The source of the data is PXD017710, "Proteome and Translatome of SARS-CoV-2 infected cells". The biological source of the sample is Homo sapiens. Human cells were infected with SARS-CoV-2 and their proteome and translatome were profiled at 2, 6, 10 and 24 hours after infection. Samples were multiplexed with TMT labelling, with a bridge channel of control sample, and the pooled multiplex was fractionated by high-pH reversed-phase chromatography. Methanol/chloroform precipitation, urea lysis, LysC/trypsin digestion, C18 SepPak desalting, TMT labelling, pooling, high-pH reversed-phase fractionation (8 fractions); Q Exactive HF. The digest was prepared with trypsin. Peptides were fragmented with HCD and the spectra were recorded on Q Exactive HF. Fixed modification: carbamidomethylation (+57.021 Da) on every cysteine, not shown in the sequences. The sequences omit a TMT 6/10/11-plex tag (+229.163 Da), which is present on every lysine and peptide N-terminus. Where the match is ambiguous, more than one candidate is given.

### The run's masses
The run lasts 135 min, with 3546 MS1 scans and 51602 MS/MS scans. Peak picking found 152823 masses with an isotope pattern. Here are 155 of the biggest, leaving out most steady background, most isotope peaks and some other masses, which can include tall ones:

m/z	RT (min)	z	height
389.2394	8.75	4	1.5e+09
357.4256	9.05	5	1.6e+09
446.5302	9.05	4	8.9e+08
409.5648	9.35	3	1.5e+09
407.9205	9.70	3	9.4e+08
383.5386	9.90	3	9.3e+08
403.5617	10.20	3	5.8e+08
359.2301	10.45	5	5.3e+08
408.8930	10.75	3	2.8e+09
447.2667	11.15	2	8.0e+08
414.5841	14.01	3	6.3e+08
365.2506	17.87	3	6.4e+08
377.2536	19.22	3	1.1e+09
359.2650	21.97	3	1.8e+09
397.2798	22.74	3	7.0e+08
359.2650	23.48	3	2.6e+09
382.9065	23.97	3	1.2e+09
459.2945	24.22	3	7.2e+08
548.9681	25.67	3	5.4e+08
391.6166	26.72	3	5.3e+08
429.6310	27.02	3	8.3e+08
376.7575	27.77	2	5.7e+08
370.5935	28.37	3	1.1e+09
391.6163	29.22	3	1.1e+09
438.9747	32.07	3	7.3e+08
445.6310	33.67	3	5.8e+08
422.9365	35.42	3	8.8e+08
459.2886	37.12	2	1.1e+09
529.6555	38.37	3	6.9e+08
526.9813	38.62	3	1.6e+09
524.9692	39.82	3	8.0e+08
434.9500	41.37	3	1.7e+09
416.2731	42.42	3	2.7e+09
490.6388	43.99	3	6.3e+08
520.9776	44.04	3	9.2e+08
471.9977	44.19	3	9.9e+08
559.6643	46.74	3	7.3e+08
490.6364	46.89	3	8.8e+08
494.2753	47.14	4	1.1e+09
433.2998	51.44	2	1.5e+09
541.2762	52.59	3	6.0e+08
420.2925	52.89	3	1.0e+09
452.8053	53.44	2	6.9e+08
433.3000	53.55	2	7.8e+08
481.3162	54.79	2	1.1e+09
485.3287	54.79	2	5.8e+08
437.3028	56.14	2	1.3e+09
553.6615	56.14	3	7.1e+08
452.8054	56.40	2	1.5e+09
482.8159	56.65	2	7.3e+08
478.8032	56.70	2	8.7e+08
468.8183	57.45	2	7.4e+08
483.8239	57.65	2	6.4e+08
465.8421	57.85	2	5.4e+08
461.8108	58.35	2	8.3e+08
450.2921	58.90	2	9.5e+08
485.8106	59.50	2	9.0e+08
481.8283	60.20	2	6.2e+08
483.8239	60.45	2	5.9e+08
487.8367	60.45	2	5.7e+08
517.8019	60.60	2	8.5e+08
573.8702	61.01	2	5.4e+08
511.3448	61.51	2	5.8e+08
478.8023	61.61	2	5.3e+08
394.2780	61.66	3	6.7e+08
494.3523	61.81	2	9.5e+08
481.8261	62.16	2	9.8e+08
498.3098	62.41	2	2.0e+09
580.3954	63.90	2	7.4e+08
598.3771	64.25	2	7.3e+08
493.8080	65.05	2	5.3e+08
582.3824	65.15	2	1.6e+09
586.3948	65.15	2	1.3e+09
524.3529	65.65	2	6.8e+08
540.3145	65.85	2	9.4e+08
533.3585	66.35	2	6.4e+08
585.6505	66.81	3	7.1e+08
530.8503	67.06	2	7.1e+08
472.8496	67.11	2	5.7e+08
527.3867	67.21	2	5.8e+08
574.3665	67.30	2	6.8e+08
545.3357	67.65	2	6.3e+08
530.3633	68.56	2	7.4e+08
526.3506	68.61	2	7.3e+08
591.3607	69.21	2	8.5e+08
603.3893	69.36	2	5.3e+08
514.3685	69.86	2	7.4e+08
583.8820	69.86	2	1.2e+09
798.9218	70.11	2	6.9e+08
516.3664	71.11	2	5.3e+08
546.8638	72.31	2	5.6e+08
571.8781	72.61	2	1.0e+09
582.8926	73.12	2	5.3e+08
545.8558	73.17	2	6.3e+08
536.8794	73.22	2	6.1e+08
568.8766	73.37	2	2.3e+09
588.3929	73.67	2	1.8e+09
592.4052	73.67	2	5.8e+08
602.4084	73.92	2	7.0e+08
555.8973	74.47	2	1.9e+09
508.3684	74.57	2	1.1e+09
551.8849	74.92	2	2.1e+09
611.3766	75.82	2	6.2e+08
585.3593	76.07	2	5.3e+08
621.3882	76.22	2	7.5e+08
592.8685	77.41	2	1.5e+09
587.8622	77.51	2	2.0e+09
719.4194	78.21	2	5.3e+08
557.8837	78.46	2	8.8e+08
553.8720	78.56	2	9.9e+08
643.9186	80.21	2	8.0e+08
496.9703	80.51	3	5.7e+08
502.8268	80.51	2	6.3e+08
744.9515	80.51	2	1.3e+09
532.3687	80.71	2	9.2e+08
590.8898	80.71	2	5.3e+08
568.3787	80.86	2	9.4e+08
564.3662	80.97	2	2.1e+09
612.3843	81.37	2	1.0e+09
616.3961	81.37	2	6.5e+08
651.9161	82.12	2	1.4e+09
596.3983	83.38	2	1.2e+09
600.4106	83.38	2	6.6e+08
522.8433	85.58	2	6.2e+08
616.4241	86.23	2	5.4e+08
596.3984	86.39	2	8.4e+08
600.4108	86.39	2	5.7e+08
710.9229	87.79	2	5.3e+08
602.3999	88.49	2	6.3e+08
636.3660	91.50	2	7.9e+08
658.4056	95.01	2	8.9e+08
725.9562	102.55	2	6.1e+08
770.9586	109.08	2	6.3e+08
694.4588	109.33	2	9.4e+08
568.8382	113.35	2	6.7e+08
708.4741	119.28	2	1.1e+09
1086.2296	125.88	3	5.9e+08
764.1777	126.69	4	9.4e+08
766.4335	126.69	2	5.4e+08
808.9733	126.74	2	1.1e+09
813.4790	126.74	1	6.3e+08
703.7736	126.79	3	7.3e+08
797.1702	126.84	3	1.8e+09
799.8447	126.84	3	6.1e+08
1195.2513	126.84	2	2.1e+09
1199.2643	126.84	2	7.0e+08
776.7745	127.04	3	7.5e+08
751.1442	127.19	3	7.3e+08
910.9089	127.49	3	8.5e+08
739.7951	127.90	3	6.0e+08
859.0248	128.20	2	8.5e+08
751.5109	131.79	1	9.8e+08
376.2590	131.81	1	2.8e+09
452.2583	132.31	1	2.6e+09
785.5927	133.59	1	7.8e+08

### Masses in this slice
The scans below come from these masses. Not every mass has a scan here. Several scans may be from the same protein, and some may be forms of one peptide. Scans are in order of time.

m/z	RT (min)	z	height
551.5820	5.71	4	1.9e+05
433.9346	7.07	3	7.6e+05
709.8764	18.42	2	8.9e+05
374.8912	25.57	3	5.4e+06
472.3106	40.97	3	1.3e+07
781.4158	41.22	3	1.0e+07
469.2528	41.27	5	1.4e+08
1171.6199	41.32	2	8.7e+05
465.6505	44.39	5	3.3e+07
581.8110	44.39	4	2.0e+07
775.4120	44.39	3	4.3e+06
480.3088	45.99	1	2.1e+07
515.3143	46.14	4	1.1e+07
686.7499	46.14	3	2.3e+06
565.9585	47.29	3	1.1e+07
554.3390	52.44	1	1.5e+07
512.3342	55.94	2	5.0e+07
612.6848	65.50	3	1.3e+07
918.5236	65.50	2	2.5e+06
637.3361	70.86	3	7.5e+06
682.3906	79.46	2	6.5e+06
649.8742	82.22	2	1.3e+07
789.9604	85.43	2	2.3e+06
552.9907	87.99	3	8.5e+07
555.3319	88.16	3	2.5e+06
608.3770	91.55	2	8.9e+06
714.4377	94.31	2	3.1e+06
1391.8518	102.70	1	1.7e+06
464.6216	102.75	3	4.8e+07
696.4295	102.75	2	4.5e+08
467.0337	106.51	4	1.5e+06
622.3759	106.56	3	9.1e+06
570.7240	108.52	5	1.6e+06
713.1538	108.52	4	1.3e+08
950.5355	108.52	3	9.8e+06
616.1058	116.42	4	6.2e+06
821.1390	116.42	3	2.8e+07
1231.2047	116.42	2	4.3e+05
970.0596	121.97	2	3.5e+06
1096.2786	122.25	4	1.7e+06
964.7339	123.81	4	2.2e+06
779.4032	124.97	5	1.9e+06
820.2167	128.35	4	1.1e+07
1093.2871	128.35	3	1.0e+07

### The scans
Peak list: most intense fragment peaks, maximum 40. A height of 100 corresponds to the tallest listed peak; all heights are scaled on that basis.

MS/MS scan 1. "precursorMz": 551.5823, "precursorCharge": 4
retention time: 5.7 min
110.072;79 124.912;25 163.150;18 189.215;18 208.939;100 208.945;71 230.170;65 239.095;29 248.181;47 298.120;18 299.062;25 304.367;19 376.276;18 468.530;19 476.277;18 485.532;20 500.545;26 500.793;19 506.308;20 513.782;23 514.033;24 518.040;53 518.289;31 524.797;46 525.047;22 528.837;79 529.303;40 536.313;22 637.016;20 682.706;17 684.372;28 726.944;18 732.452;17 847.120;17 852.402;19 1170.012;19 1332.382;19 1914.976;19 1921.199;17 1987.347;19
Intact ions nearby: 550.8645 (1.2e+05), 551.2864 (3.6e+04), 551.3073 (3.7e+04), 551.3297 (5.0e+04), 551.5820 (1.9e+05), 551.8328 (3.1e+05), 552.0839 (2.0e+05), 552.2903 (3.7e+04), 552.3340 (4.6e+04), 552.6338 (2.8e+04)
Rank 1: unassigned

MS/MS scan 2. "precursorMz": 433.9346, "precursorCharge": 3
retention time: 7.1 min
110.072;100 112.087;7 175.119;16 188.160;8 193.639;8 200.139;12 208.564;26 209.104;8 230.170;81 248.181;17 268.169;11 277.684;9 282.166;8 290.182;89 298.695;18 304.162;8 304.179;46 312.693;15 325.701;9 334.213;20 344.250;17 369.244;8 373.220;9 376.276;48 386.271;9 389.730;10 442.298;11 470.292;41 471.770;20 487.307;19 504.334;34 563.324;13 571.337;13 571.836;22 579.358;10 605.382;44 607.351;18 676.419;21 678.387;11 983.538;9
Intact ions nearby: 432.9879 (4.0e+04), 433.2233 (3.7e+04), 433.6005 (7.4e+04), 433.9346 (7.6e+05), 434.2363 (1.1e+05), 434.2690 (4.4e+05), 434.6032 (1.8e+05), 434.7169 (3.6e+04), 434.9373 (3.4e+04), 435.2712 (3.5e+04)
Rank 1: RTHATQK (secure)
What each peak is: 110.072 is imm H; 112.087 is imm R-NH3; 193.639 is b1(2+); 209.104 is int HA; 230.170 is intact tag; 304.179 is b3-NH3(2+); 312.693 is b3(2+); 376.276 is y1; 386.271 is b1; 389.730 is b5-H2O(2+); 470.292 is b2-NH3; 487.307 is y2-NH3; 504.334 is y2; 605.382 is y3; 607.351 is b3-NH3; 676.419 is y4; 678.387 is b4-NH3

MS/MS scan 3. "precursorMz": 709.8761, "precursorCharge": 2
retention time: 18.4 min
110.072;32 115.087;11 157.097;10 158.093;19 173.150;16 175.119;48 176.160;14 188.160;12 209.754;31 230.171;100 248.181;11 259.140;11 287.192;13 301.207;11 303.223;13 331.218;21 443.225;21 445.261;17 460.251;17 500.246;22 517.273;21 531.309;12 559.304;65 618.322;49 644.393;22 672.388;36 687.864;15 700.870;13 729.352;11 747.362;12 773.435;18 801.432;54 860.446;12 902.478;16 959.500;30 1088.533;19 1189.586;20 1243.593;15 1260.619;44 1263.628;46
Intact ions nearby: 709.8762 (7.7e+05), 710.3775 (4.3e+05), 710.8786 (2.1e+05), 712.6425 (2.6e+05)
Rank 1: TNNLETGPSTR (secure)
What each peak is: 158.093 is y1-NH3; 175.119 is y1; 230.171 is intact tag; 259.140 is y5(2+); 303.223 is a1; 331.218 is b1; 443.225 is y4-NH3; 445.261 is b2; 460.251 is y4; 500.246 is y5-NH3; 517.273 is y5; 531.309 is a3; 559.304 is b3; 618.322 is y6; 644.393 is a4; 672.388 is b4; 700.870 is precursor-H2O(2+); 729.352 is y7-H2O; 747.362 is y7; 773.435 is a5; 801.432 is b5; 860.446 is y8; 902.478 is b6; 959.500 is b7; 1088.533 is y10

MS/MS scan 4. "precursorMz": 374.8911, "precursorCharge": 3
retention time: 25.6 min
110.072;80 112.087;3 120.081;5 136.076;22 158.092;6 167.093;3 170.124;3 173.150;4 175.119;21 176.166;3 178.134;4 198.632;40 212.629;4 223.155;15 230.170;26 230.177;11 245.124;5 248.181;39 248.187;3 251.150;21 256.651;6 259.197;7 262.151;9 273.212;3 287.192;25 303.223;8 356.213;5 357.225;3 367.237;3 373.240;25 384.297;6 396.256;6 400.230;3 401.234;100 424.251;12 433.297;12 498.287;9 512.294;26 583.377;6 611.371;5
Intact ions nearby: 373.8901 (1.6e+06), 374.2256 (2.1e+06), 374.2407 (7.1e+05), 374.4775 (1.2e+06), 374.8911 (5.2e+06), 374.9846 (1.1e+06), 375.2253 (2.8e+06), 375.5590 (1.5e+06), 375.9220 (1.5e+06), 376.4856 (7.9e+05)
Rank 1: GNPLHLSR (secure)
What each peak is: 110.072 is imm H; 112.087 is imm R-NH3; 158.092 is y1-NH3; 175.119 is y1; 223.155 is int LH-CO; 230.170 is intact tag; 245.124 is y2-NH3; 251.150 is int LH; 256.651 is y4(2+); 259.197 is a1; 262.151 is y2; 287.192 is b1; 357.225 is y3-H2O; 373.240 is a2; 401.234 is b2; 498.287 is b3; 512.294 is y4; 583.377 is a4; 611.371 is b4

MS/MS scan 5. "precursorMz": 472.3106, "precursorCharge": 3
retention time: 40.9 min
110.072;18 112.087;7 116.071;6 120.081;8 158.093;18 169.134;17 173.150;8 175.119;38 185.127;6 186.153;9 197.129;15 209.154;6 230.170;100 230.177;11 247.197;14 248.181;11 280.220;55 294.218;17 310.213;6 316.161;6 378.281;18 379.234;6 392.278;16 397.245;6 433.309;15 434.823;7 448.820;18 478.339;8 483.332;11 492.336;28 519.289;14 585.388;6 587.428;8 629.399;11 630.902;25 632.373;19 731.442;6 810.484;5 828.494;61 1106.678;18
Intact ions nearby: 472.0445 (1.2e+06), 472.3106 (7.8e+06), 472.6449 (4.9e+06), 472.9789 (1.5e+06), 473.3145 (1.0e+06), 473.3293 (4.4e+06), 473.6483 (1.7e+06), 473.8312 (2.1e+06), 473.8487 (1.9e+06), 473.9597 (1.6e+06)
Rank 1: KPVLSVSAR (secure)
What each peak is: 112.087 is imm R-NH3; 158.093 is y1-NH3; 175.119 is y1; 230.170 is intact tag; 294.218 is b1(2+); 310.213 is int PVL; 316.161 is y3-NH3; 392.278 is b3(2+); 397.245 is int PVLS; 448.820 is b4(2+); 483.332 is b5-H2O(2+); 492.336 is b5(2+); 519.289 is y5; 585.388 is b7(2+); 587.428 is b1; 632.373 is y6; 731.442 is y7; 810.484 is y8-H2O; 828.494 is y8

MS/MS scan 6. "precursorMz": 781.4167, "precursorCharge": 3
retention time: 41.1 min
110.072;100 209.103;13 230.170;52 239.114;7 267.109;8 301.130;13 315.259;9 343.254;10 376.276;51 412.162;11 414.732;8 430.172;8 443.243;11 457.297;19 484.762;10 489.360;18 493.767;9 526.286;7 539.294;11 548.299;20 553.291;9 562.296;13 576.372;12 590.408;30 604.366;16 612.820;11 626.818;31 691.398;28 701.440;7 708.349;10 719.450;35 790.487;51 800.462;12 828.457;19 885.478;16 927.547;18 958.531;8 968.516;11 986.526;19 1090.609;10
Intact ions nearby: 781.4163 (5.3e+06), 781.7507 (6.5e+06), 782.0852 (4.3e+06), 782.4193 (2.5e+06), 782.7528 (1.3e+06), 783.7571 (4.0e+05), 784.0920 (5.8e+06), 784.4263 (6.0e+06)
Rank 1: LNFSHGTHEYHAETIK (secure)
What each peak is: 110.072 is imm H; 209.103 is int HA; 230.170 is intact tag; 239.114 is int TH; 267.109 is int HE; 301.130 is int YH; 315.259 is a1; 343.254 is b1; 376.276 is y1; 412.162 is int HEY-H2O; 414.732 is b5(2+); 430.172 is int HEY; 443.243 is b6(2+); 457.297 is b2; 484.762 is b7-H2O(2+); 489.360 is y2; 493.767 is b7(2+); 553.291 is b8-H2O(2+); 562.296 is b8(2+); 576.372 is a3; 590.408 is y3; 604.366 is b3; 626.818 is b9(2+); 691.398 is b4; 701.440 is y4-H2O; 708.349 is b10(2+); 719.450 is y4; 790.487 is y5; 800.462 is a5; 828.457 is b5; 885.478 is b6; 927.547 is y6; 958.531 is a7; 968.516 is b7-H2O; 986.526 is b7; 1090.609 is y7

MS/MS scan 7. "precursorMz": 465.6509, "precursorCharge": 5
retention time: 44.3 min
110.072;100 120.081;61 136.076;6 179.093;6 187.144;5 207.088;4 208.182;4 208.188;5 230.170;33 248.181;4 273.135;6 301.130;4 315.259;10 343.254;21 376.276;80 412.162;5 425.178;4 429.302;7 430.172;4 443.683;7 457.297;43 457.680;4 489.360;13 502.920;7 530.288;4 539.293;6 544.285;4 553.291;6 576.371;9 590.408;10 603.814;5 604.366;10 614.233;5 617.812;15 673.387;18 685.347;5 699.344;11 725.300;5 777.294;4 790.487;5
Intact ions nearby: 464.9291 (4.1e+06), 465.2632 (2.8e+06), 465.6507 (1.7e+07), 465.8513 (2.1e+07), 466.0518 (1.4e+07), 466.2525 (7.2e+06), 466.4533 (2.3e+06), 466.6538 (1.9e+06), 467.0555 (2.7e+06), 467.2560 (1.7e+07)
Compared with scan 6, this peptide measures about 18.01 Da lighter. The peaks in common include that scan's b1, b2, b3, y1, y2, y3 and y5. Shifted by that mass, divided by the ion's charge: that scan's b4 to 673.387, b8(2+) to 553.291, b9(2+) to 617.812, b10(2+) to 699.344.
Rank 1: LNFS[Dehydrated]HGTHEYHAETIK (favoured); alternatively LNFSHGT[Dehydrated]HEYHAETIK (outside chance)
The doubt is over which residue is modified.
What each peak is, taking the likeliest candidate: 110.072 is imm H; 120.081 is imm F; 136.076 is imm Y; 179.093 is int S[Dehydrated]H-CO; 207.088 is int S[Dehydrated]H; 230.170 is intact tag; 273.135 is int YH-CO; 301.130 is int YH; 315.259 is a1; 343.254 is b1; 376.276 is y1; 412.162 is int HEY-H2O; 425.178 is int GTHE; 429.302 is a2; 430.172 is int HEY; 457.297 is b2; 489.360 is y2; 544.285 is b8-H2O(2+); 553.291 is b8(2+); 576.371 is a3; 590.408 is y3; 604.366 is b3; 617.812 is b9(2+); 673.387 is b4; 699.344 is b10(2+); 790.487 is y5

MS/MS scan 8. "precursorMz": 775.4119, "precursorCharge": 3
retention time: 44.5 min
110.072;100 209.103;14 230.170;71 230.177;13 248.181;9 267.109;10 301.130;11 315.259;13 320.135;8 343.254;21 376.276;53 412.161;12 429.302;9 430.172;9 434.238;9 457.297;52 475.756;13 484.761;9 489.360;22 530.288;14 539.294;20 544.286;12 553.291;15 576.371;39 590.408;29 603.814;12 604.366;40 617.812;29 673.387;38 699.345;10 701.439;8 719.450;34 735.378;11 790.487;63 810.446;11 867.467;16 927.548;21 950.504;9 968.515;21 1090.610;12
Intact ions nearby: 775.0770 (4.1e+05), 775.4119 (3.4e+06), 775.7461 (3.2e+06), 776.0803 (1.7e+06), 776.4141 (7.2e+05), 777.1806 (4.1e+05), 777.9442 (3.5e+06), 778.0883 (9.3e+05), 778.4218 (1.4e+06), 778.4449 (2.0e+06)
Relative to scan 6, this peptide measures about 18.01 Da lighter. Shared peaks include scan 6's b3, y1, y2, y3, y4, y5, y6 and y7. Moved by the same mass, divided by the ion's charge: scan 6's b4 to 673.387, b5 to 810.446, b6 to 867.467, b6(2+) to 434.238, b7 to 968.515.
Rank 1: LNFS[Dehydrated]HGTHEYHAETIK (probable)
What each peak is: 110.072 is imm H; 209.103 is int HA; 230.170 is intact tag; 267.109 is int HE; 301.130 is int YH; 315.259 is a1; 343.254 is b1; 376.276 is y1; 412.161 is int HEY-H2O; 429.302 is a2; 430.172 is int HEY; 434.238 is b6(2+); 457.297 is b2; 475.756 is b7-H2O(2+); 484.761 is b7(2+); 489.360 is y2; 544.286 is b8-H2O(2+); 553.291 is b8(2+); 576.371 is a3; 590.408 is y3; 604.366 is b3; 617.812 is b9(2+); 673.387 is b4; 699.345 is b10(2+); 701.439 is y4-H2O; 719.450 is y4; 790.487 is y5; 810.446 is b5; 867.467 is b6; 927.548 is y6; 950.504 is b7-H2O; 968.515 is b7; 1090.610 is y7

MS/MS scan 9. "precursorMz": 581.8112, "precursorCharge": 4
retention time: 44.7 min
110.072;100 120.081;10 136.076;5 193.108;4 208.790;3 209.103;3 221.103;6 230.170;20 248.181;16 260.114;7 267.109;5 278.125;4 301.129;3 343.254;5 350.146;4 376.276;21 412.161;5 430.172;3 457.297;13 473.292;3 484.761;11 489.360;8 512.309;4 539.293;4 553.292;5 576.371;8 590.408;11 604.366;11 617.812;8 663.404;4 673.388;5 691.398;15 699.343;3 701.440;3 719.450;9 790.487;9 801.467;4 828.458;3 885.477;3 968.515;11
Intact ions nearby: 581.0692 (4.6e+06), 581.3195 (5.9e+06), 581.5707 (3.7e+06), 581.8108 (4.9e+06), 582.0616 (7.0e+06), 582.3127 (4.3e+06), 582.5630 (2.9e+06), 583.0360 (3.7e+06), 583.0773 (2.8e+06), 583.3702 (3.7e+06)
Same neutral mass as scan 8, at another charge and at about the same time. A modification may sit on another residue here, which would move the fragments between the two sites. Shared peaks include that scan's b8(2+), b9(2+), b10(2+), y1, y2, y3, y4 and y5.
Rank 1: LNFSHGT[Dehydrated]HEYHAETIK (probable)
What each peak is: 110.072 is imm H; 120.081 is imm F; 136.076 is imm Y; 193.108 is int T[Dehydrated]H-CO; 209.103 is int HA; 221.103 is int T[Dehydrated]H; 230.170 is intact tag; 260.114 is int HGT[Dehydrated]-H2O; 267.109 is int HE; 278.125 is int HGT[Dehydrated]; 301.129 is int YH; 343.254 is b1; 350.146 is int T[Dehydrated]HE; 376.276 is y1; 412.161 is int HEY-H2O; 430.172 is int HEY; 457.297 is b2; 484.761 is b7(2+); 489.360 is y2; 553.292 is b8(2+); 576.371 is a3; 590.408 is y3; 604.366 is b3; 617.812 is b9(2+); 663.404 is a4; 673.388 is b4-H2O; 691.398 is b4; 699.343 is b10(2+); 701.440 is y4-H2O; 719.450 is y4; 790.487 is y5; 828.458 is b5; 885.477 is b6; 968.515 is b7

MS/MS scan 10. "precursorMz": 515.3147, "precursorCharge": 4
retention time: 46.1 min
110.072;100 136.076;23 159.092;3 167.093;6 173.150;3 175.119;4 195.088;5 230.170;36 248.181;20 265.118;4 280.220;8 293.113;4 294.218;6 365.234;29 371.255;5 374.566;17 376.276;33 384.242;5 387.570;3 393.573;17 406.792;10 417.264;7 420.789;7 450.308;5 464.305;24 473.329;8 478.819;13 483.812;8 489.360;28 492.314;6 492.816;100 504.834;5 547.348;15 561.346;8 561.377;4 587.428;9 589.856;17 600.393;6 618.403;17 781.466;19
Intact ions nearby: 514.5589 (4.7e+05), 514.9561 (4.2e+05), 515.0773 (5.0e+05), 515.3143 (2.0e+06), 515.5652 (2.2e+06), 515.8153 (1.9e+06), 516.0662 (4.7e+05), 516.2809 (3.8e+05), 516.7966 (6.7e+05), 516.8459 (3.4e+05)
Rank 1: KPGVSGHGVYELK (secure)
What each peak is: 110.072 is imm H; 136.076 is imm Y; 167.093 is int GH-CO; 195.088 is int GH; 230.170 is intact tag; 265.118 is int YE-CO; 293.113 is int YE; 294.218 is b1(2+); 371.255 is b3(2+); 374.566 is b7(3+); 376.276 is y1; 393.573 is b8(3+); 420.789 is b4(2+); 464.305 is b5(2+); 483.812 is b6-H2O(2+); 489.360 is y2; 492.816 is b6(2+); 561.346 is b7(2+); 587.428 is b1; 589.856 is b8(2+); 600.393 is y3-H2O; 618.403 is y3; 781.466 is y4

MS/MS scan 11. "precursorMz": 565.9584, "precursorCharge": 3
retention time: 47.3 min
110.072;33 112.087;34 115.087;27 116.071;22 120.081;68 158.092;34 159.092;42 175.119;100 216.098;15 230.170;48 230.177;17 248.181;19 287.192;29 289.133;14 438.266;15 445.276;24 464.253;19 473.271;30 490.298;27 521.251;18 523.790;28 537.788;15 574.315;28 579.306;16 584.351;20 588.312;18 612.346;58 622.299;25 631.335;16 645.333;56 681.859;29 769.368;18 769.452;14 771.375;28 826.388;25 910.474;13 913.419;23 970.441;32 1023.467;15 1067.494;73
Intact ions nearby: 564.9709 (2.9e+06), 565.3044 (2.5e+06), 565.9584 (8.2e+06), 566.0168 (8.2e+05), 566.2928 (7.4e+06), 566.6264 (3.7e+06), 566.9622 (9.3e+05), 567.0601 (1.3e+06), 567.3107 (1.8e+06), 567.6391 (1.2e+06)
Rank 1: GWRPGSGFTNTMR (secure)
What each peak is: 112.087 is imm R-NH3; 120.081 is imm F; 158.092 is y1-NH3; 159.092 is imm W; 175.119 is y1; 216.098 is int TN; 230.170 is intact tag; 287.192 is b1; 289.133 is y2-NH3; 445.276 is a2; 464.253 is b7(2+); 473.271 is b2; 521.251 is y4; 537.788 is b8(2+); 579.306 is b9-H2O(2+); 588.312 is b9(2+); 612.346 is b3-NH3; 622.299 is y5; 645.333 is b10(2+); 769.368 is y6; 826.388 is y7; 910.474 is b7-NH3; 913.419 is y8; 970.441 is y9; 1067.494 is y10

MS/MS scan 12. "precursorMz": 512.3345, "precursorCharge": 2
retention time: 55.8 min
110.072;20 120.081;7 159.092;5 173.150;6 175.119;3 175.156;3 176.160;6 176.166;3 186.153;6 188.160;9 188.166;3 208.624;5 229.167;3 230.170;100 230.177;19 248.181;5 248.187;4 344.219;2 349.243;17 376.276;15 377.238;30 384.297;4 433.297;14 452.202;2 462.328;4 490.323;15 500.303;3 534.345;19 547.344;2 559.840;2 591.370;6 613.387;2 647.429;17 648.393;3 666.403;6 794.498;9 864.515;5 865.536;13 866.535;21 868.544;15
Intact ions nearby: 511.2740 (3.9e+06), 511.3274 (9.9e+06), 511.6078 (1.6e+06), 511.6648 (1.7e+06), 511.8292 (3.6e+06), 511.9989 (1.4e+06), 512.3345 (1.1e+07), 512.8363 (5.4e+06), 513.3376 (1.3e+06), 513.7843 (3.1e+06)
Rank 1: not identified

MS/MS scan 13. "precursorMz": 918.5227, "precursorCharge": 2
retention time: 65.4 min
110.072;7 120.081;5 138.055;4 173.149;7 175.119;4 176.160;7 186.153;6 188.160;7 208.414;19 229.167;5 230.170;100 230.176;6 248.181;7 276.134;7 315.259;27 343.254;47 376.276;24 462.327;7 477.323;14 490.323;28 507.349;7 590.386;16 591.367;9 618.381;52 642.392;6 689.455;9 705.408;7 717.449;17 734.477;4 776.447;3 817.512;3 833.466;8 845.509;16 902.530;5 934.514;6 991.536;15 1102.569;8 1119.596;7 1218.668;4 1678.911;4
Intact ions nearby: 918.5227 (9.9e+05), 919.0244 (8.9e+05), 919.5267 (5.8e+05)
Rank 1: LFQVQGTGANNTK (secure)
What each peak is: 120.081 is imm F; 230.170 is intact tag; 276.134 is int FQ; 315.259 is a1; 343.254 is b1; 376.276 is y1; 462.327 is a2; 477.323 is y2; 490.323 is b2; 590.386 is a3; 591.367 is y3; 618.381 is b3; 689.455 is a4; 705.408 is y4; 717.449 is b4; 776.447 is y5; 817.512 is a5; 833.466 is y6; 845.509 is b5; 902.530 is b6; 934.514 is y7; 991.536 is y8; 1102.569 is y9-NH3; 1119.596 is y9; 1218.668 is y10

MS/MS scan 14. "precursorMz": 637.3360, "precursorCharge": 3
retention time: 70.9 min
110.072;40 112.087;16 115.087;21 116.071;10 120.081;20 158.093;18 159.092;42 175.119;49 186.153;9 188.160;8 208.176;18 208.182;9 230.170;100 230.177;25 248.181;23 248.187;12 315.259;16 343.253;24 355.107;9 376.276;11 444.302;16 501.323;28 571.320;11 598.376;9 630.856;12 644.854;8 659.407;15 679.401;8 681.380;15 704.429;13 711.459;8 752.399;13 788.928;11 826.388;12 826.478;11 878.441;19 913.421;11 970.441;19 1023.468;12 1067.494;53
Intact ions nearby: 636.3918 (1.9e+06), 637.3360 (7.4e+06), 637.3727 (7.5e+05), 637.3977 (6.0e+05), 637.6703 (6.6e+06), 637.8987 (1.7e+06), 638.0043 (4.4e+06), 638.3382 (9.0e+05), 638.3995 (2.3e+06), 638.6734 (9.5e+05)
Against scan 11, the neutral mass is about 214.13 Da heavier. Shared peaks include that scan's y1, y7, y8, y9 and y10. Moved by the same mass, divided by the ion's charge: that scan's b1 to 501.323 (b3 here), b7(2+) to 571.320 (b9(2+) here), b8(2+) to 644.854 (b10(2+) here), b10(2+) to 752.399 (b12(2+) here).
Rank 1: LTGWRPGSGFTNTMR (secure)
What each peak is: 112.087 is imm R-NH3; 120.081 is imm F; 158.093 is y1-NH3; 159.092 is imm W; 175.119 is y1; 230.170 is intact tag; 315.259 is a1; 343.253 is b1; 444.302 is b2; 501.323 is b3; 571.320 is b9(2+); 644.854 is b10(2+); 752.399 is b12(2+); 826.388 is y7; 826.478 is b5-NH3; 913.421 is y8; 970.441 is y9; 1067.494 is y10

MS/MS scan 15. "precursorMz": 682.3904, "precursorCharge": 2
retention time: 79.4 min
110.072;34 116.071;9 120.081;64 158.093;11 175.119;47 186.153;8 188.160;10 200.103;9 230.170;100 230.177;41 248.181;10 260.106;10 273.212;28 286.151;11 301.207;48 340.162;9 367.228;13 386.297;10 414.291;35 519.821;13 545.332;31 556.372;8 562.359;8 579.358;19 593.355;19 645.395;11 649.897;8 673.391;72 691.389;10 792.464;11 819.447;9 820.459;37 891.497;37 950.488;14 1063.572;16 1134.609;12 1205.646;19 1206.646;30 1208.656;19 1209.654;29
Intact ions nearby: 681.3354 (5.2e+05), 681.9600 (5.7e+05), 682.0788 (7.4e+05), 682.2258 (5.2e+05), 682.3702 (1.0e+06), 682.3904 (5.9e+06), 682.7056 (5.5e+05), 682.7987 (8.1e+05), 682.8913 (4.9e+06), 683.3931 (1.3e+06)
Rank 1: ALMQFAVAQR (secure)
What each peak is: 120.081 is imm F; 158.093 is y1-NH3; 175.119 is y1; 200.103 is int AQ; 230.170 is intact tag; 260.106 is int MQ; 273.212 is a1; 286.151 is y2-NH3; 301.207 is b1; 386.297 is a2; 414.291 is b2; 545.332 is b3; 645.395 is a4; 673.391 is b4; 691.389 is y6; 792.464 is a5; 819.447 is y7; 820.459 is b5; 891.497 is b6; 950.488 is y8; 1063.572 is y9

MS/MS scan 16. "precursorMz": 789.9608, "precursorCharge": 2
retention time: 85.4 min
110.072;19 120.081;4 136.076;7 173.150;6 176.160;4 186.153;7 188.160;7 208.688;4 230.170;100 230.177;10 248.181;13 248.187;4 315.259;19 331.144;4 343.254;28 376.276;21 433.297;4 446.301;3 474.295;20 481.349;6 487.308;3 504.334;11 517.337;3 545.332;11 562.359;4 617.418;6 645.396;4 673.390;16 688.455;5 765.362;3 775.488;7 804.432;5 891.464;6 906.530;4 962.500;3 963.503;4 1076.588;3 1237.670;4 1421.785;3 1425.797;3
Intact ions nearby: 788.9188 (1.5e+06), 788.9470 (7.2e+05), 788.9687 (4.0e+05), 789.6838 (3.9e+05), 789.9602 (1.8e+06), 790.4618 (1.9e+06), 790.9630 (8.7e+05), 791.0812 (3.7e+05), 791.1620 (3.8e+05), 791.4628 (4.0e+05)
Rank 1: IMAQMSALQK (secure)
What each peak is: 230.170 is intact tag; 315.259 is a1; 331.144 is int MAQ; 343.254 is b1; 376.276 is y1; 446.301 is a2; 474.295 is b2; 487.308 is y2-NH3; 504.334 is y2; 517.337 is a3; 545.332 is b3; 617.418 is y3; 645.396 is a4; 673.390 is b4; 688.455 is y4; 775.488 is y5; 804.432 is b5; 891.464 is b6; 906.530 is y6; 962.500 is b7

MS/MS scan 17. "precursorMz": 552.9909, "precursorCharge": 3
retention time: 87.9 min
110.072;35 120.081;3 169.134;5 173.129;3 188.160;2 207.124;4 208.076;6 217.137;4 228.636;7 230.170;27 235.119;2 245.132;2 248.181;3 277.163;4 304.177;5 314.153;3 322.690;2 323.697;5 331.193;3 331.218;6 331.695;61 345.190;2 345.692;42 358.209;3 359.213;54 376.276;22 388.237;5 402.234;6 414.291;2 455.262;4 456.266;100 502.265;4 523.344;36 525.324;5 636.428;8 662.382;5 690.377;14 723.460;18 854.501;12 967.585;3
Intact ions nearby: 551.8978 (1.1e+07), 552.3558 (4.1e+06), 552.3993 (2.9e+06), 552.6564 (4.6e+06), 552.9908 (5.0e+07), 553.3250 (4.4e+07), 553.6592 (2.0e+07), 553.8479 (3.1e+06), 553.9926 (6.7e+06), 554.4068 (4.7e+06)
Rank 1: EPPHLMSIFK (secure)
What each peak is: 110.072 is imm H; 120.081 is imm F; 207.124 is int PH-CO; 217.137 is int LM-CO; 230.170 is intact tag; 235.119 is int PH; 245.132 is int LM; 331.218 is a1; 345.692 is b4(2+); 359.213 is b1; 376.276 is y1; 402.234 is b5(2+); 456.266 is b2; 502.265 is b7-H2O(2+); 523.344 is y2; 525.324 is a3; 636.428 is y3; 662.382 is a4; 690.377 is b4; 723.460 is y4; 854.501 is y5; 967.585 is y6

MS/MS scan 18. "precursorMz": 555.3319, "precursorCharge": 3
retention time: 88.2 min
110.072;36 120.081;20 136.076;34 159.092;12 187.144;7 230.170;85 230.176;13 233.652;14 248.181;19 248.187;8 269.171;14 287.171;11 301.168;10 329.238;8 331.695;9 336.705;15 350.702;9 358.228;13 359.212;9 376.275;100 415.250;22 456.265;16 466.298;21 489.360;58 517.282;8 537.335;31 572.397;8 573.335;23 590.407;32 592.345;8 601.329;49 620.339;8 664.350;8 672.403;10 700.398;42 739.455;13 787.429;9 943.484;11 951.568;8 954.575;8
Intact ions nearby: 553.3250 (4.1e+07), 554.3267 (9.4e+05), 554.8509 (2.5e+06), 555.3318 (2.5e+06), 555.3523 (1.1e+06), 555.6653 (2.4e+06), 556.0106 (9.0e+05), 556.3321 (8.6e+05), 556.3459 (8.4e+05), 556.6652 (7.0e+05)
Rank 1: QGWVSSSLTLK (secure)
What each peak is: 159.092 is imm W; 230.170 is intact tag; 358.228 is b1; 376.275 is y1; 415.250 is b2; 489.360 is y2; 572.397 is y3-H2O; 573.335 is a3; 590.407 is y3; 601.329 is b3; 672.403 is a4; 700.398 is b4; 787.429 is b5; 943.484 is b7-H2O

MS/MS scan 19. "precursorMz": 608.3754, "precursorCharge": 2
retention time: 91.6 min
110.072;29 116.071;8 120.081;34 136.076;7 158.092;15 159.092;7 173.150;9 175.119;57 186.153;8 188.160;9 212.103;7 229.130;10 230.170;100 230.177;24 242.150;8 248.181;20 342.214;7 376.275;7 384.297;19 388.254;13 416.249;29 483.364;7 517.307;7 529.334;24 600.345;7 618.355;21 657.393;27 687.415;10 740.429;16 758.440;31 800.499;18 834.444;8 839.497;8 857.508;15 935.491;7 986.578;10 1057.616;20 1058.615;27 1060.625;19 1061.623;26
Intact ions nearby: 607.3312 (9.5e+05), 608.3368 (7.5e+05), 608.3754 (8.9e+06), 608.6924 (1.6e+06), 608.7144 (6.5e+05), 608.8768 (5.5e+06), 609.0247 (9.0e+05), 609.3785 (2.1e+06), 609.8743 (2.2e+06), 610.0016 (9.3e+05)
Rank 1: WIQTVLAR (secure)
What each peak is: 158.092 is y1-NH3; 159.092 is imm W; 175.119 is y1; 229.130 is y2-NH3; 230.170 is intact tag; 342.214 is y3-NH3; 388.254 is a1; 416.249 is b1; 529.334 is b2; 657.393 is b3; 687.415 is y6; 740.429 is b4-H2O; 758.440 is b4; 800.499 is y7; 839.497 is b5-H2O; 857.508 is b5

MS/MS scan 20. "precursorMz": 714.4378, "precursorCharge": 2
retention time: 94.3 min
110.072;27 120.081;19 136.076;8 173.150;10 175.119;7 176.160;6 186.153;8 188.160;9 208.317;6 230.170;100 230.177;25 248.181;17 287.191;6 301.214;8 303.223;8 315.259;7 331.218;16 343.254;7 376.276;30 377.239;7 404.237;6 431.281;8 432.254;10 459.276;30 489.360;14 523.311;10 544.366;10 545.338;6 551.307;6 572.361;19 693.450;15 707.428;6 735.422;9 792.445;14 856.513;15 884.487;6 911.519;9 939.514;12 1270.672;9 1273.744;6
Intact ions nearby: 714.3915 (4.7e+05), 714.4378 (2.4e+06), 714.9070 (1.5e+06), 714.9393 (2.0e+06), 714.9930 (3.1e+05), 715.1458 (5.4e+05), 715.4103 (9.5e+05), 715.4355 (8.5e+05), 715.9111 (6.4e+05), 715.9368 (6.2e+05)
Rank 1: TQLYGFLK (secure)
What each peak is: 120.081 is imm F; 136.076 is imm Y; 230.170 is intact tag; 303.223 is a1; 331.218 is b1; 376.276 is y1; 431.281 is a2; 459.276 is b2; 489.360 is y2; 544.366 is a3; 572.361 is b3; 693.450 is y4; 707.428 is a4; 735.422 is b4; 792.445 is b5; 856.513 is y5; 911.519 is a6; 939.514 is b6

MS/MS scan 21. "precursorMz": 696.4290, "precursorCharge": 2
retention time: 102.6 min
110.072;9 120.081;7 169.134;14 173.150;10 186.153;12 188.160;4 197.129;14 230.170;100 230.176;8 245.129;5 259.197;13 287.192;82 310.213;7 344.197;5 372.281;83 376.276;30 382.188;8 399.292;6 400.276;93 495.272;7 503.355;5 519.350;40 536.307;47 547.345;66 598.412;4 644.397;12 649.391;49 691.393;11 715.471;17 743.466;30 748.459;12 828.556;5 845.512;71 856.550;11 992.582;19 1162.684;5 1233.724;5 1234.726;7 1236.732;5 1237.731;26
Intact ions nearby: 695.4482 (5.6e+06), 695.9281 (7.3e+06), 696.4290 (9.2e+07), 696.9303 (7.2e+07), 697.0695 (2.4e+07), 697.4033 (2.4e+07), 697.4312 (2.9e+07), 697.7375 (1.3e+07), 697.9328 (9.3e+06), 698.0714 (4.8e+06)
Rank 1: GIFPVLCK (secure)
What each peak is: 120.081 is imm F; 169.134 is int PV-CO; 197.129 is int PV; 230.170 is intact tag; 245.129 is int FP; 259.197 is a1; 287.192 is b1; 310.213 is int PVL; 344.197 is int FPV; 372.281 is a2; 376.276 is y1; 400.276 is b2; 519.350 is a3; 536.307 is y2; 547.345 is b3; 644.397 is b4; 649.391 is y3; 715.471 is a5; 743.466 is b5; 748.459 is y4; 828.556 is a6; 845.512 is y5; 856.550 is b6; 992.582 is y6

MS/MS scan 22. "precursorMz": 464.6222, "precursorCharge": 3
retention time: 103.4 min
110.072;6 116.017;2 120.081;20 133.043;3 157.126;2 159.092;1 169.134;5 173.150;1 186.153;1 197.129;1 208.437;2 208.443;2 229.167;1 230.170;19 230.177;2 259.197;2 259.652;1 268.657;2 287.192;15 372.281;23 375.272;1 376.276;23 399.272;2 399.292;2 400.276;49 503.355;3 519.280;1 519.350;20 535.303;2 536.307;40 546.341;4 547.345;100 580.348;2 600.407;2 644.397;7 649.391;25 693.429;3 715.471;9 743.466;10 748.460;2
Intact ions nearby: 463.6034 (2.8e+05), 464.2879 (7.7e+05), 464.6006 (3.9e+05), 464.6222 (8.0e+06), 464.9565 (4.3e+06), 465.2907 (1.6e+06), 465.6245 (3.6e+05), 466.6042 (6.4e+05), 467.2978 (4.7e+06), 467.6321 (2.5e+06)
Same neutral mass as scan 21, in a different charge state. The peaks in common include that scan's b2, b3, b4, b5, y1, y2, y3 and y4.
Rank 1: GIFPVLCK (secure)
What each peak is: 120.081 is imm F; 133.043 is imm C(cam); 169.134 is int PV-CO; 197.129 is int PV; 230.170 is intact tag; 259.197 is a1; 268.657 is y2(2+); 287.192 is b1; 372.281 is a2; 376.276 is y1; 400.276 is b2; 519.280 is y2-NH3; 519.350 is a3; 536.307 is y2; 547.345 is b3; 644.397 is b4; 649.391 is y3; 715.471 is a5; 743.466 is b5; 748.460 is y4

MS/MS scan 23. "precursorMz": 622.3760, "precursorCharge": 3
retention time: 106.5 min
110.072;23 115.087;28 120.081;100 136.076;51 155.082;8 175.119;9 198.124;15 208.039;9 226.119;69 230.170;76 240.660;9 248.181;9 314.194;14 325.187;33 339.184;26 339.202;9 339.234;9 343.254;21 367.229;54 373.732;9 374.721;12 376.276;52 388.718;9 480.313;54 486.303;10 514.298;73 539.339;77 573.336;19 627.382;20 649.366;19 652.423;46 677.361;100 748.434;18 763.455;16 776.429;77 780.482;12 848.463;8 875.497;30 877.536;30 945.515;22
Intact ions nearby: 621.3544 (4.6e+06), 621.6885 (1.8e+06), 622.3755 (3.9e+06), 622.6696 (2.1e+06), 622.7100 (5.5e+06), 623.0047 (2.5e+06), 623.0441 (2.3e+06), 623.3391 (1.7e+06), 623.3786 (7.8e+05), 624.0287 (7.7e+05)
Rank 1: HFYVVIPQIYK (secure)
What each peak is: 110.072 is imm H; 120.081 is imm F; 136.076 is imm Y; 198.124 is int PQ-CO; 226.119 is int PQ; 230.170 is intact tag; 339.184 is b3(2+); 339.202 is int IPQ; 339.234 is a1; 367.229 is b1; 376.276 is y1; 388.718 is b4(2+); 486.303 is a2; 514.298 is b2; 539.339 is y2; 649.366 is a3; 652.423 is y3; 677.361 is b3; 748.434 is a4; 763.455 is y4-NH3; 776.429 is b4; 780.482 is y4; 875.497 is b5; 877.536 is y5

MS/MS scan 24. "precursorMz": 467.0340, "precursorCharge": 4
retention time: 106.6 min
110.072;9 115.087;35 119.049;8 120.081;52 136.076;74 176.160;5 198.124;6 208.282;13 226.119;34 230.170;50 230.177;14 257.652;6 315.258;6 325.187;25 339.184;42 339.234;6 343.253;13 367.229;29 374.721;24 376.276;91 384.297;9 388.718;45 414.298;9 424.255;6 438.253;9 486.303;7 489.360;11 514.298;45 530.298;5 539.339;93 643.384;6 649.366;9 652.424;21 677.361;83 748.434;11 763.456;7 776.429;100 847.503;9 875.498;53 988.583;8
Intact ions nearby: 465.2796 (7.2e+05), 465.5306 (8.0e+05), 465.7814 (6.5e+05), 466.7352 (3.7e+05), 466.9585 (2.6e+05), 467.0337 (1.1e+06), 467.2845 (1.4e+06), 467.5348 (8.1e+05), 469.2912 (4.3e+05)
Same neutral mass as scan 23, at another charge and at about the same time. The peaks in common include scan 23's b3, b3(2+), b4, b4(2+), b5, y1, y2 and y3.
Rank 1: HFYVVIPQIYK (secure)
What each peak is: 110.072 is imm H; 120.081 is imm F; 136.076 is imm Y; 198.124 is int PQ-CO; 226.119 is int PQ; 230.170 is intact tag; 257.652 is b2(2+); 339.184 is b3(2+); 339.234 is a1; 367.229 is b1; 376.276 is y1; 388.718 is b4(2+); 438.253 is b5(2+); 486.303 is a2; 514.298 is b2; 539.339 is y2; 649.366 is a3; 652.424 is y3; 677.361 is b3; 748.434 is a4; 763.456 is y4-NH3; 776.429 is b4; 847.503 is a5; 875.498 is b5; 988.583 is b6

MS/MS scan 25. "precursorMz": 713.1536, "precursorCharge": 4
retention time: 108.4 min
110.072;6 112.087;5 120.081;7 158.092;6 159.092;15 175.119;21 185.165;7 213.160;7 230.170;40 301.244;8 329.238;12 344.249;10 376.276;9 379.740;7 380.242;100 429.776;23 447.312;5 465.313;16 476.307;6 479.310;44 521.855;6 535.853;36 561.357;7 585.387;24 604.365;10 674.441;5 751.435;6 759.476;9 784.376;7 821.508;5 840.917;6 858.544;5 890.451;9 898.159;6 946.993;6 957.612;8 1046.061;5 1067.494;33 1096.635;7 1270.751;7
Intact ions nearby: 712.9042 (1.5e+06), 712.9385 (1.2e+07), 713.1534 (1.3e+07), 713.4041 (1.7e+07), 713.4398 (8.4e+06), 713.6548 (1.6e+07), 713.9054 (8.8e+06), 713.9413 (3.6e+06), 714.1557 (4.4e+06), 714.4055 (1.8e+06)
Rank 1: KGDVVIVLTGWRPGSGFTNTMR (probable)
What each peak is: 112.087 is imm R-NH3; 120.081 is imm F; 158.092 is y1-NH3; 159.092 is imm W; 175.119 is y1; 185.165 is int VI-CO; 213.160 is int VI; 230.170 is intact tag; 380.242 is b3(2+); 429.776 is b4(2+); 479.310 is b5(2+); 535.853 is b6(2+); 585.387 is b7(2+); 759.476 is b3; 784.376 is y14(2+); 840.917 is y15(2+); 858.544 is b4; 890.451 is y16(2+); 946.993 is y17(2+); 957.612 is b5; 1046.061 is y19(2+); 1067.494 is y10
Probable co-eluting peptide: VFQFLNAK (2+, m/z 712.94): 376.276 is y1; 447.312 is y2; 476.307 is b2; 561.357 is y3; 604.365 is b3; 674.441 is y4; 751.435 is b4; 821.508 is y5; 1096.635 is y7

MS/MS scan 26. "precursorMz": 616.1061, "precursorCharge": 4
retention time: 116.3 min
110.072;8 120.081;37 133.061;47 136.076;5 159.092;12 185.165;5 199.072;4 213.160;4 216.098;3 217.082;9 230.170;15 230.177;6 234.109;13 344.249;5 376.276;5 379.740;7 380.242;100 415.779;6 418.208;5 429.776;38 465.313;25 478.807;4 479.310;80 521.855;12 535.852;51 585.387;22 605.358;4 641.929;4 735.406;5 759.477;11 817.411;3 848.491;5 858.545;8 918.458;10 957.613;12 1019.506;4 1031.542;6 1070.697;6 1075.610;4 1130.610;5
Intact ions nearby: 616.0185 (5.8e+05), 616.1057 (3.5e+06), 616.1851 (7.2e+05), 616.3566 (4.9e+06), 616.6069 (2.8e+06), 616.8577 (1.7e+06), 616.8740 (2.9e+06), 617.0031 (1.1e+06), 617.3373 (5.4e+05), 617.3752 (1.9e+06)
Compared with scan 25, the neutral mass is about 388.19 Da lighter. Recurring here: that scan's b3, b3(2+), b4, b4(2+), b5, b5(2+), b6(2+) and b7(2+).
Rank 1: KGDVVIVLTGWRPGSGFTN (secure)
What each peak is: 120.081 is imm F; 133.061 is y1; 159.092 is imm W; 185.165 is int VI-CO; 213.160 is int VI; 216.098 is y2-H2O; 217.082 is y2-NH3; 230.170 is intact tag; 234.109 is y2; 380.242 is b3(2+); 418.208 is y8(2+); 429.776 is b4(2+); 479.310 is b5(2+); 535.852 is b6(2+); 585.387 is b7(2+); 641.929 is b8(2+); 759.477 is b3; 858.545 is b4; 957.613 is b5; 1070.697 is b6

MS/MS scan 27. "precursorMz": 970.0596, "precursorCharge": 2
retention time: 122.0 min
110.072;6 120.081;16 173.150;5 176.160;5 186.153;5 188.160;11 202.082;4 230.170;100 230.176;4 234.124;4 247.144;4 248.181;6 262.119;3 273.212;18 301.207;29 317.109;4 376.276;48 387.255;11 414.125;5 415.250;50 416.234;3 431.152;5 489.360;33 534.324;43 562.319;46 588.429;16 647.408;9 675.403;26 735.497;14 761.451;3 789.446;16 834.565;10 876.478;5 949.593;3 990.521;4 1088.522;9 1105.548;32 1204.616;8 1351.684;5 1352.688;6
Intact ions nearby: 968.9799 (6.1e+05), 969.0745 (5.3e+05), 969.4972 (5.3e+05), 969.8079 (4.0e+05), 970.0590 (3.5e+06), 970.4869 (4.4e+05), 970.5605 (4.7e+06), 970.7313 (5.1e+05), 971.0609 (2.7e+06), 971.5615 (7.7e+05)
Rank 1: ANFLNSNDVFVLK (secure)
What each peak is: 120.081 is imm F; 202.082 is int NS; 230.170 is intact tag; 234.124 is int NF-CO; 247.144 is int VF; 262.119 is int NF; 273.212 is a1; 301.207 is b1; 317.109 is int SND; 376.276 is y1; 387.255 is a2; 415.250 is b2; 431.152 is int NSND; 489.360 is y2; 534.324 is a3; 562.319 is b3; 588.429 is y3; 647.408 is a4; 675.403 is b4; 735.497 is y4; 761.451 is a5; 789.446 is b5; 834.565 is y5; 876.478 is b6; 949.593 is y6; 990.521 is b7; 1088.522 is b8-NH3; 1105.548 is b8; 1204.616 is b9; 1351.684 is b10; 1352.688 is b10 M+1

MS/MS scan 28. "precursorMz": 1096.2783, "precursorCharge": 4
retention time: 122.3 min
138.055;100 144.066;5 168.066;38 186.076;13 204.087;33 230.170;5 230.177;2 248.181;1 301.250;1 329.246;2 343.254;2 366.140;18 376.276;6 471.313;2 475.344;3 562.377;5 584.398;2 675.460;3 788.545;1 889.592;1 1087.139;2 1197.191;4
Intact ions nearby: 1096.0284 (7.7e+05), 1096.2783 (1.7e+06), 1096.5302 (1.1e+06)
Rank 1: not identified

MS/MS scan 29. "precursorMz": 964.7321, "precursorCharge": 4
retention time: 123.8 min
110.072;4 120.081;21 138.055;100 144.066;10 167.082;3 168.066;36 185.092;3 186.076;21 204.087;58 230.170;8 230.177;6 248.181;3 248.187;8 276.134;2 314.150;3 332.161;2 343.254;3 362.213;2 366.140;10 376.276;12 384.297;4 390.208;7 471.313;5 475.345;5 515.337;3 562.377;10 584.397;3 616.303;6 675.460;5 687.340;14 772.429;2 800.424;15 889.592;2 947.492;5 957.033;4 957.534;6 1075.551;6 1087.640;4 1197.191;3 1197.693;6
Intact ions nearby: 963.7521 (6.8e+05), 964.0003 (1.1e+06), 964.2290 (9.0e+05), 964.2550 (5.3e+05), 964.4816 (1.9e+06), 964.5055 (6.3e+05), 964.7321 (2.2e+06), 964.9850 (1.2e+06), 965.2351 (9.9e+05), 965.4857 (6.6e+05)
Rank 1: unidentified

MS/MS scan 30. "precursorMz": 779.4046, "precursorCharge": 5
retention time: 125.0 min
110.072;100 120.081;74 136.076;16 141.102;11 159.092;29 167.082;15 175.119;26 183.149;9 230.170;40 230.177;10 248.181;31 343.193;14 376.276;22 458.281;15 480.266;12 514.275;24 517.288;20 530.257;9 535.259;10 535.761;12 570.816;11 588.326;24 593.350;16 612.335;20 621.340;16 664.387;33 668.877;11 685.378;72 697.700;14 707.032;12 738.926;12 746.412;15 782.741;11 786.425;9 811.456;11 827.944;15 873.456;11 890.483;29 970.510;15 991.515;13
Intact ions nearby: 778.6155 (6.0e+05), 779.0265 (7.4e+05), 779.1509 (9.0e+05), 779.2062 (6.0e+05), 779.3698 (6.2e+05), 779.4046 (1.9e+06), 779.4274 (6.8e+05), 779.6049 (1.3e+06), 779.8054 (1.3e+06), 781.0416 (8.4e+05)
Rank 1: LDSPTFHLTLHYPTEHVQFWVGSPSTPAGWVR isolated at M+1 (secure)
What each peak is: 110.072 is imm H; 120.081 is imm F; 136.076 is imm Y; 159.092 is imm W; 175.119 is y1; 230.170 is intact tag; 343.193 is y6(2+); 458.281 is b2; 514.275 is b7(2+); 517.288 is y4; 570.816 is b8(2+); 588.326 is y5; 612.335 is b9-H2O(2+); 621.340 is b9(2+); 668.877 is b10-H2O(2+); 685.378 is y6; 707.032 is b16(3+); 746.412 is b11(2+); 782.741 is b18(3+); 786.425 is y7; 827.944 is b12(2+); 873.456 is y8; 890.483 is b6; 970.510 is y9; 991.515 is b15(2+)

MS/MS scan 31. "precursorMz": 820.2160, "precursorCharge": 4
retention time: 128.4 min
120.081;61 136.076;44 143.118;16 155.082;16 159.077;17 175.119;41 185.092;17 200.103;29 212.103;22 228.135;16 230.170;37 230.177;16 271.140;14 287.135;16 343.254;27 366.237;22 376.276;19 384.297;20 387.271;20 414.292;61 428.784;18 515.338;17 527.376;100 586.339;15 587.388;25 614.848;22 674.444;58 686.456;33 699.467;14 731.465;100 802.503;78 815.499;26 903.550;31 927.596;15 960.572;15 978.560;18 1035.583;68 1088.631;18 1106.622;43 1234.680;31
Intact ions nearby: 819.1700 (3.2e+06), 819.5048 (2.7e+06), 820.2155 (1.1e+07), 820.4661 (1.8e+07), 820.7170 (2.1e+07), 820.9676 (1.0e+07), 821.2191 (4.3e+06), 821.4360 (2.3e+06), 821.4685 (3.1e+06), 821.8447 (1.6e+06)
Rank 1: IAIFGATGQTGLTTLAQAVQAGYEVTVLVR (secure)
What each peak is: 120.081 is imm F; 136.076 is imm Y; 159.077 is int TG; 175.119 is y1; 200.103 is int AQ; 228.135 is int VQ; 230.170 is intact tag; 271.140 is int AQA; 287.135 is int TGQ; 343.254 is b1; 387.271 is y3; 414.292 is b2; 527.376 is b3; 587.388 is y5; 674.444 is b4; 686.456 is y6; 731.465 is b5; 802.503 is b6; 815.499 is y7; 903.550 is b7; 960.572 is b8; 978.560 is y8; 1035.583 is y9; 1088.631 is b9; 1106.622 is y10; 1234.680 is y11

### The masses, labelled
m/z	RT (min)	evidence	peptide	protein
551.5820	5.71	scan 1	unknown	-
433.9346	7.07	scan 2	RTHATQK	SLC30A1
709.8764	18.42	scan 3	TNNLETGPSTR	VIL1
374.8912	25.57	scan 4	GNPLHLSR	UBR1
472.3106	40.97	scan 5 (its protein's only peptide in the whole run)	KPVLSVSAR	CINP (rests on one peptide)
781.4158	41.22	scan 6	LNFSHGTHEYHAETIK	PKM
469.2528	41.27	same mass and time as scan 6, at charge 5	LNFSHGTHEYHAETIK	PKM
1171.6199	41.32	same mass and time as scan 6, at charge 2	LNFSHGTHEYHAETIK	PKM
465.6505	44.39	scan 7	LNFS[Dehydrated]HGTHEYHAETIK (site uncertain)	PKM
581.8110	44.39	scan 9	LNFSHGT[Dehydrated]HEYHAETIK	PKM
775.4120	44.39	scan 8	LNFS[Dehydrated]HGTHEYHAETIK	PKM
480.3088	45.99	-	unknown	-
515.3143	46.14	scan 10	KPGVSGHGVYELK	UBR1
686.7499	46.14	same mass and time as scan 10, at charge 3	KPGVSGHGVYELK	UBR1
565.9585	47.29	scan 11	GWRPGSGFTNTMR	PKM
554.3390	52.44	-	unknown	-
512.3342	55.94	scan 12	unknown	-
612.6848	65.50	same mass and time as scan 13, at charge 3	LFQVQGTGANNTK	VIL1
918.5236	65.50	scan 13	LFQVQGTGANNTK	VIL1
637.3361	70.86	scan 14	LTGWRPGSGFTNTMR	PKM
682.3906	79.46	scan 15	ALMQFAVAQR	UBR1
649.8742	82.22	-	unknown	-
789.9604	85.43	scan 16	IMAQMSALQK	UBR1
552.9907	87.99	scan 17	EPPHLMSIFK	VIL1
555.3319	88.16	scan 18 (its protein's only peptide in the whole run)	QGWVSSSLTLK	BCAM (rests on one peptide)
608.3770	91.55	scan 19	WIQTVLAR	UBR1
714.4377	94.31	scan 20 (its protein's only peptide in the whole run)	TQLYGFLK	GCC2 (rests on one peptide)
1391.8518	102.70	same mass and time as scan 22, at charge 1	GIFPVLCK	PKM
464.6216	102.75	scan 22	GIFPVLCK	PKM
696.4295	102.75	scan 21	GIFPVLCK	PKM
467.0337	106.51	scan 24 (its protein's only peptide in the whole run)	HFYVVIPQIYK	FNBP1L (rests on one peptide)
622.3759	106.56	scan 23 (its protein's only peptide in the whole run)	HFYVVIPQIYK	FNBP1L (rests on one peptide)
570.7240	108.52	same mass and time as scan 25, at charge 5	KGDVVIVLTGWRPGSGFTNTMR	PKM
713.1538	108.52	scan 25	KGDVVIVLTGWRPGSGFTNTMR	PKM
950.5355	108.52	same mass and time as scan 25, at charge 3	KGDVVIVLTGWRPGSGFTNTMR	PKM
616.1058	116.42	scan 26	KGDVVIVLTGWRPGSGFTN	PKM
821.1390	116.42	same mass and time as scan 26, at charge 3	KGDVVIVLTGWRPGSGFTN	PKM
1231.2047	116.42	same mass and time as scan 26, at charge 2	KGDVVIVLTGWRPGSGFTN	PKM
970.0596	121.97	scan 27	ANFLNSNDVFVLK	VIL1
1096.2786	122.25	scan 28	unknown	-
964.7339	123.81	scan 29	unknown	-
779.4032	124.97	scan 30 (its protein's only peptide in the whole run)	LDSPTFHLTLHYPTEHVQFWVGSPSTPAGWVR isolated at M+1	BCAM (rests on one peptide)
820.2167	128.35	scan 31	IAIFGATGQTGLTTLAQAVQAGYEVTVLVR	BLVRB
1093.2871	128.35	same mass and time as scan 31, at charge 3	IAIFGATGQTGLTTLAQAVQAGYEVTVLVR	BLVRB

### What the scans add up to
- Scans 3, 13, 17 and 27: 4 peptides of Villin-1 (VIL1, P09327). These scans cover residues 484-493, 506-529 and 537-549 of its 827 residues.
- Scans 4, 10, 15, 16 and 19: 5 peptides of E3 ubiquitin-protein ligase UBR1 (UBR1, Q8IWV7). These scans cover residues 812-824, 1033-1042, 1235-1242, 1357-1366 and 1705-1712 of its 1749 residues.
- Scans 6, 7, 8, 9, 11, 14, 21, 22, 25 and 26: 6 peptides of Pyruvate kinase PKM (PKM, P14618). These scans cover residues 74-89, 468-475 and 505-526 of its 531 residues.
- Scans 18 and 30: 2 peptides of Basal cell adhesion molecule (BCAM, P50895). These scans cover residues 251-282 and 500-510 of its 628 residues.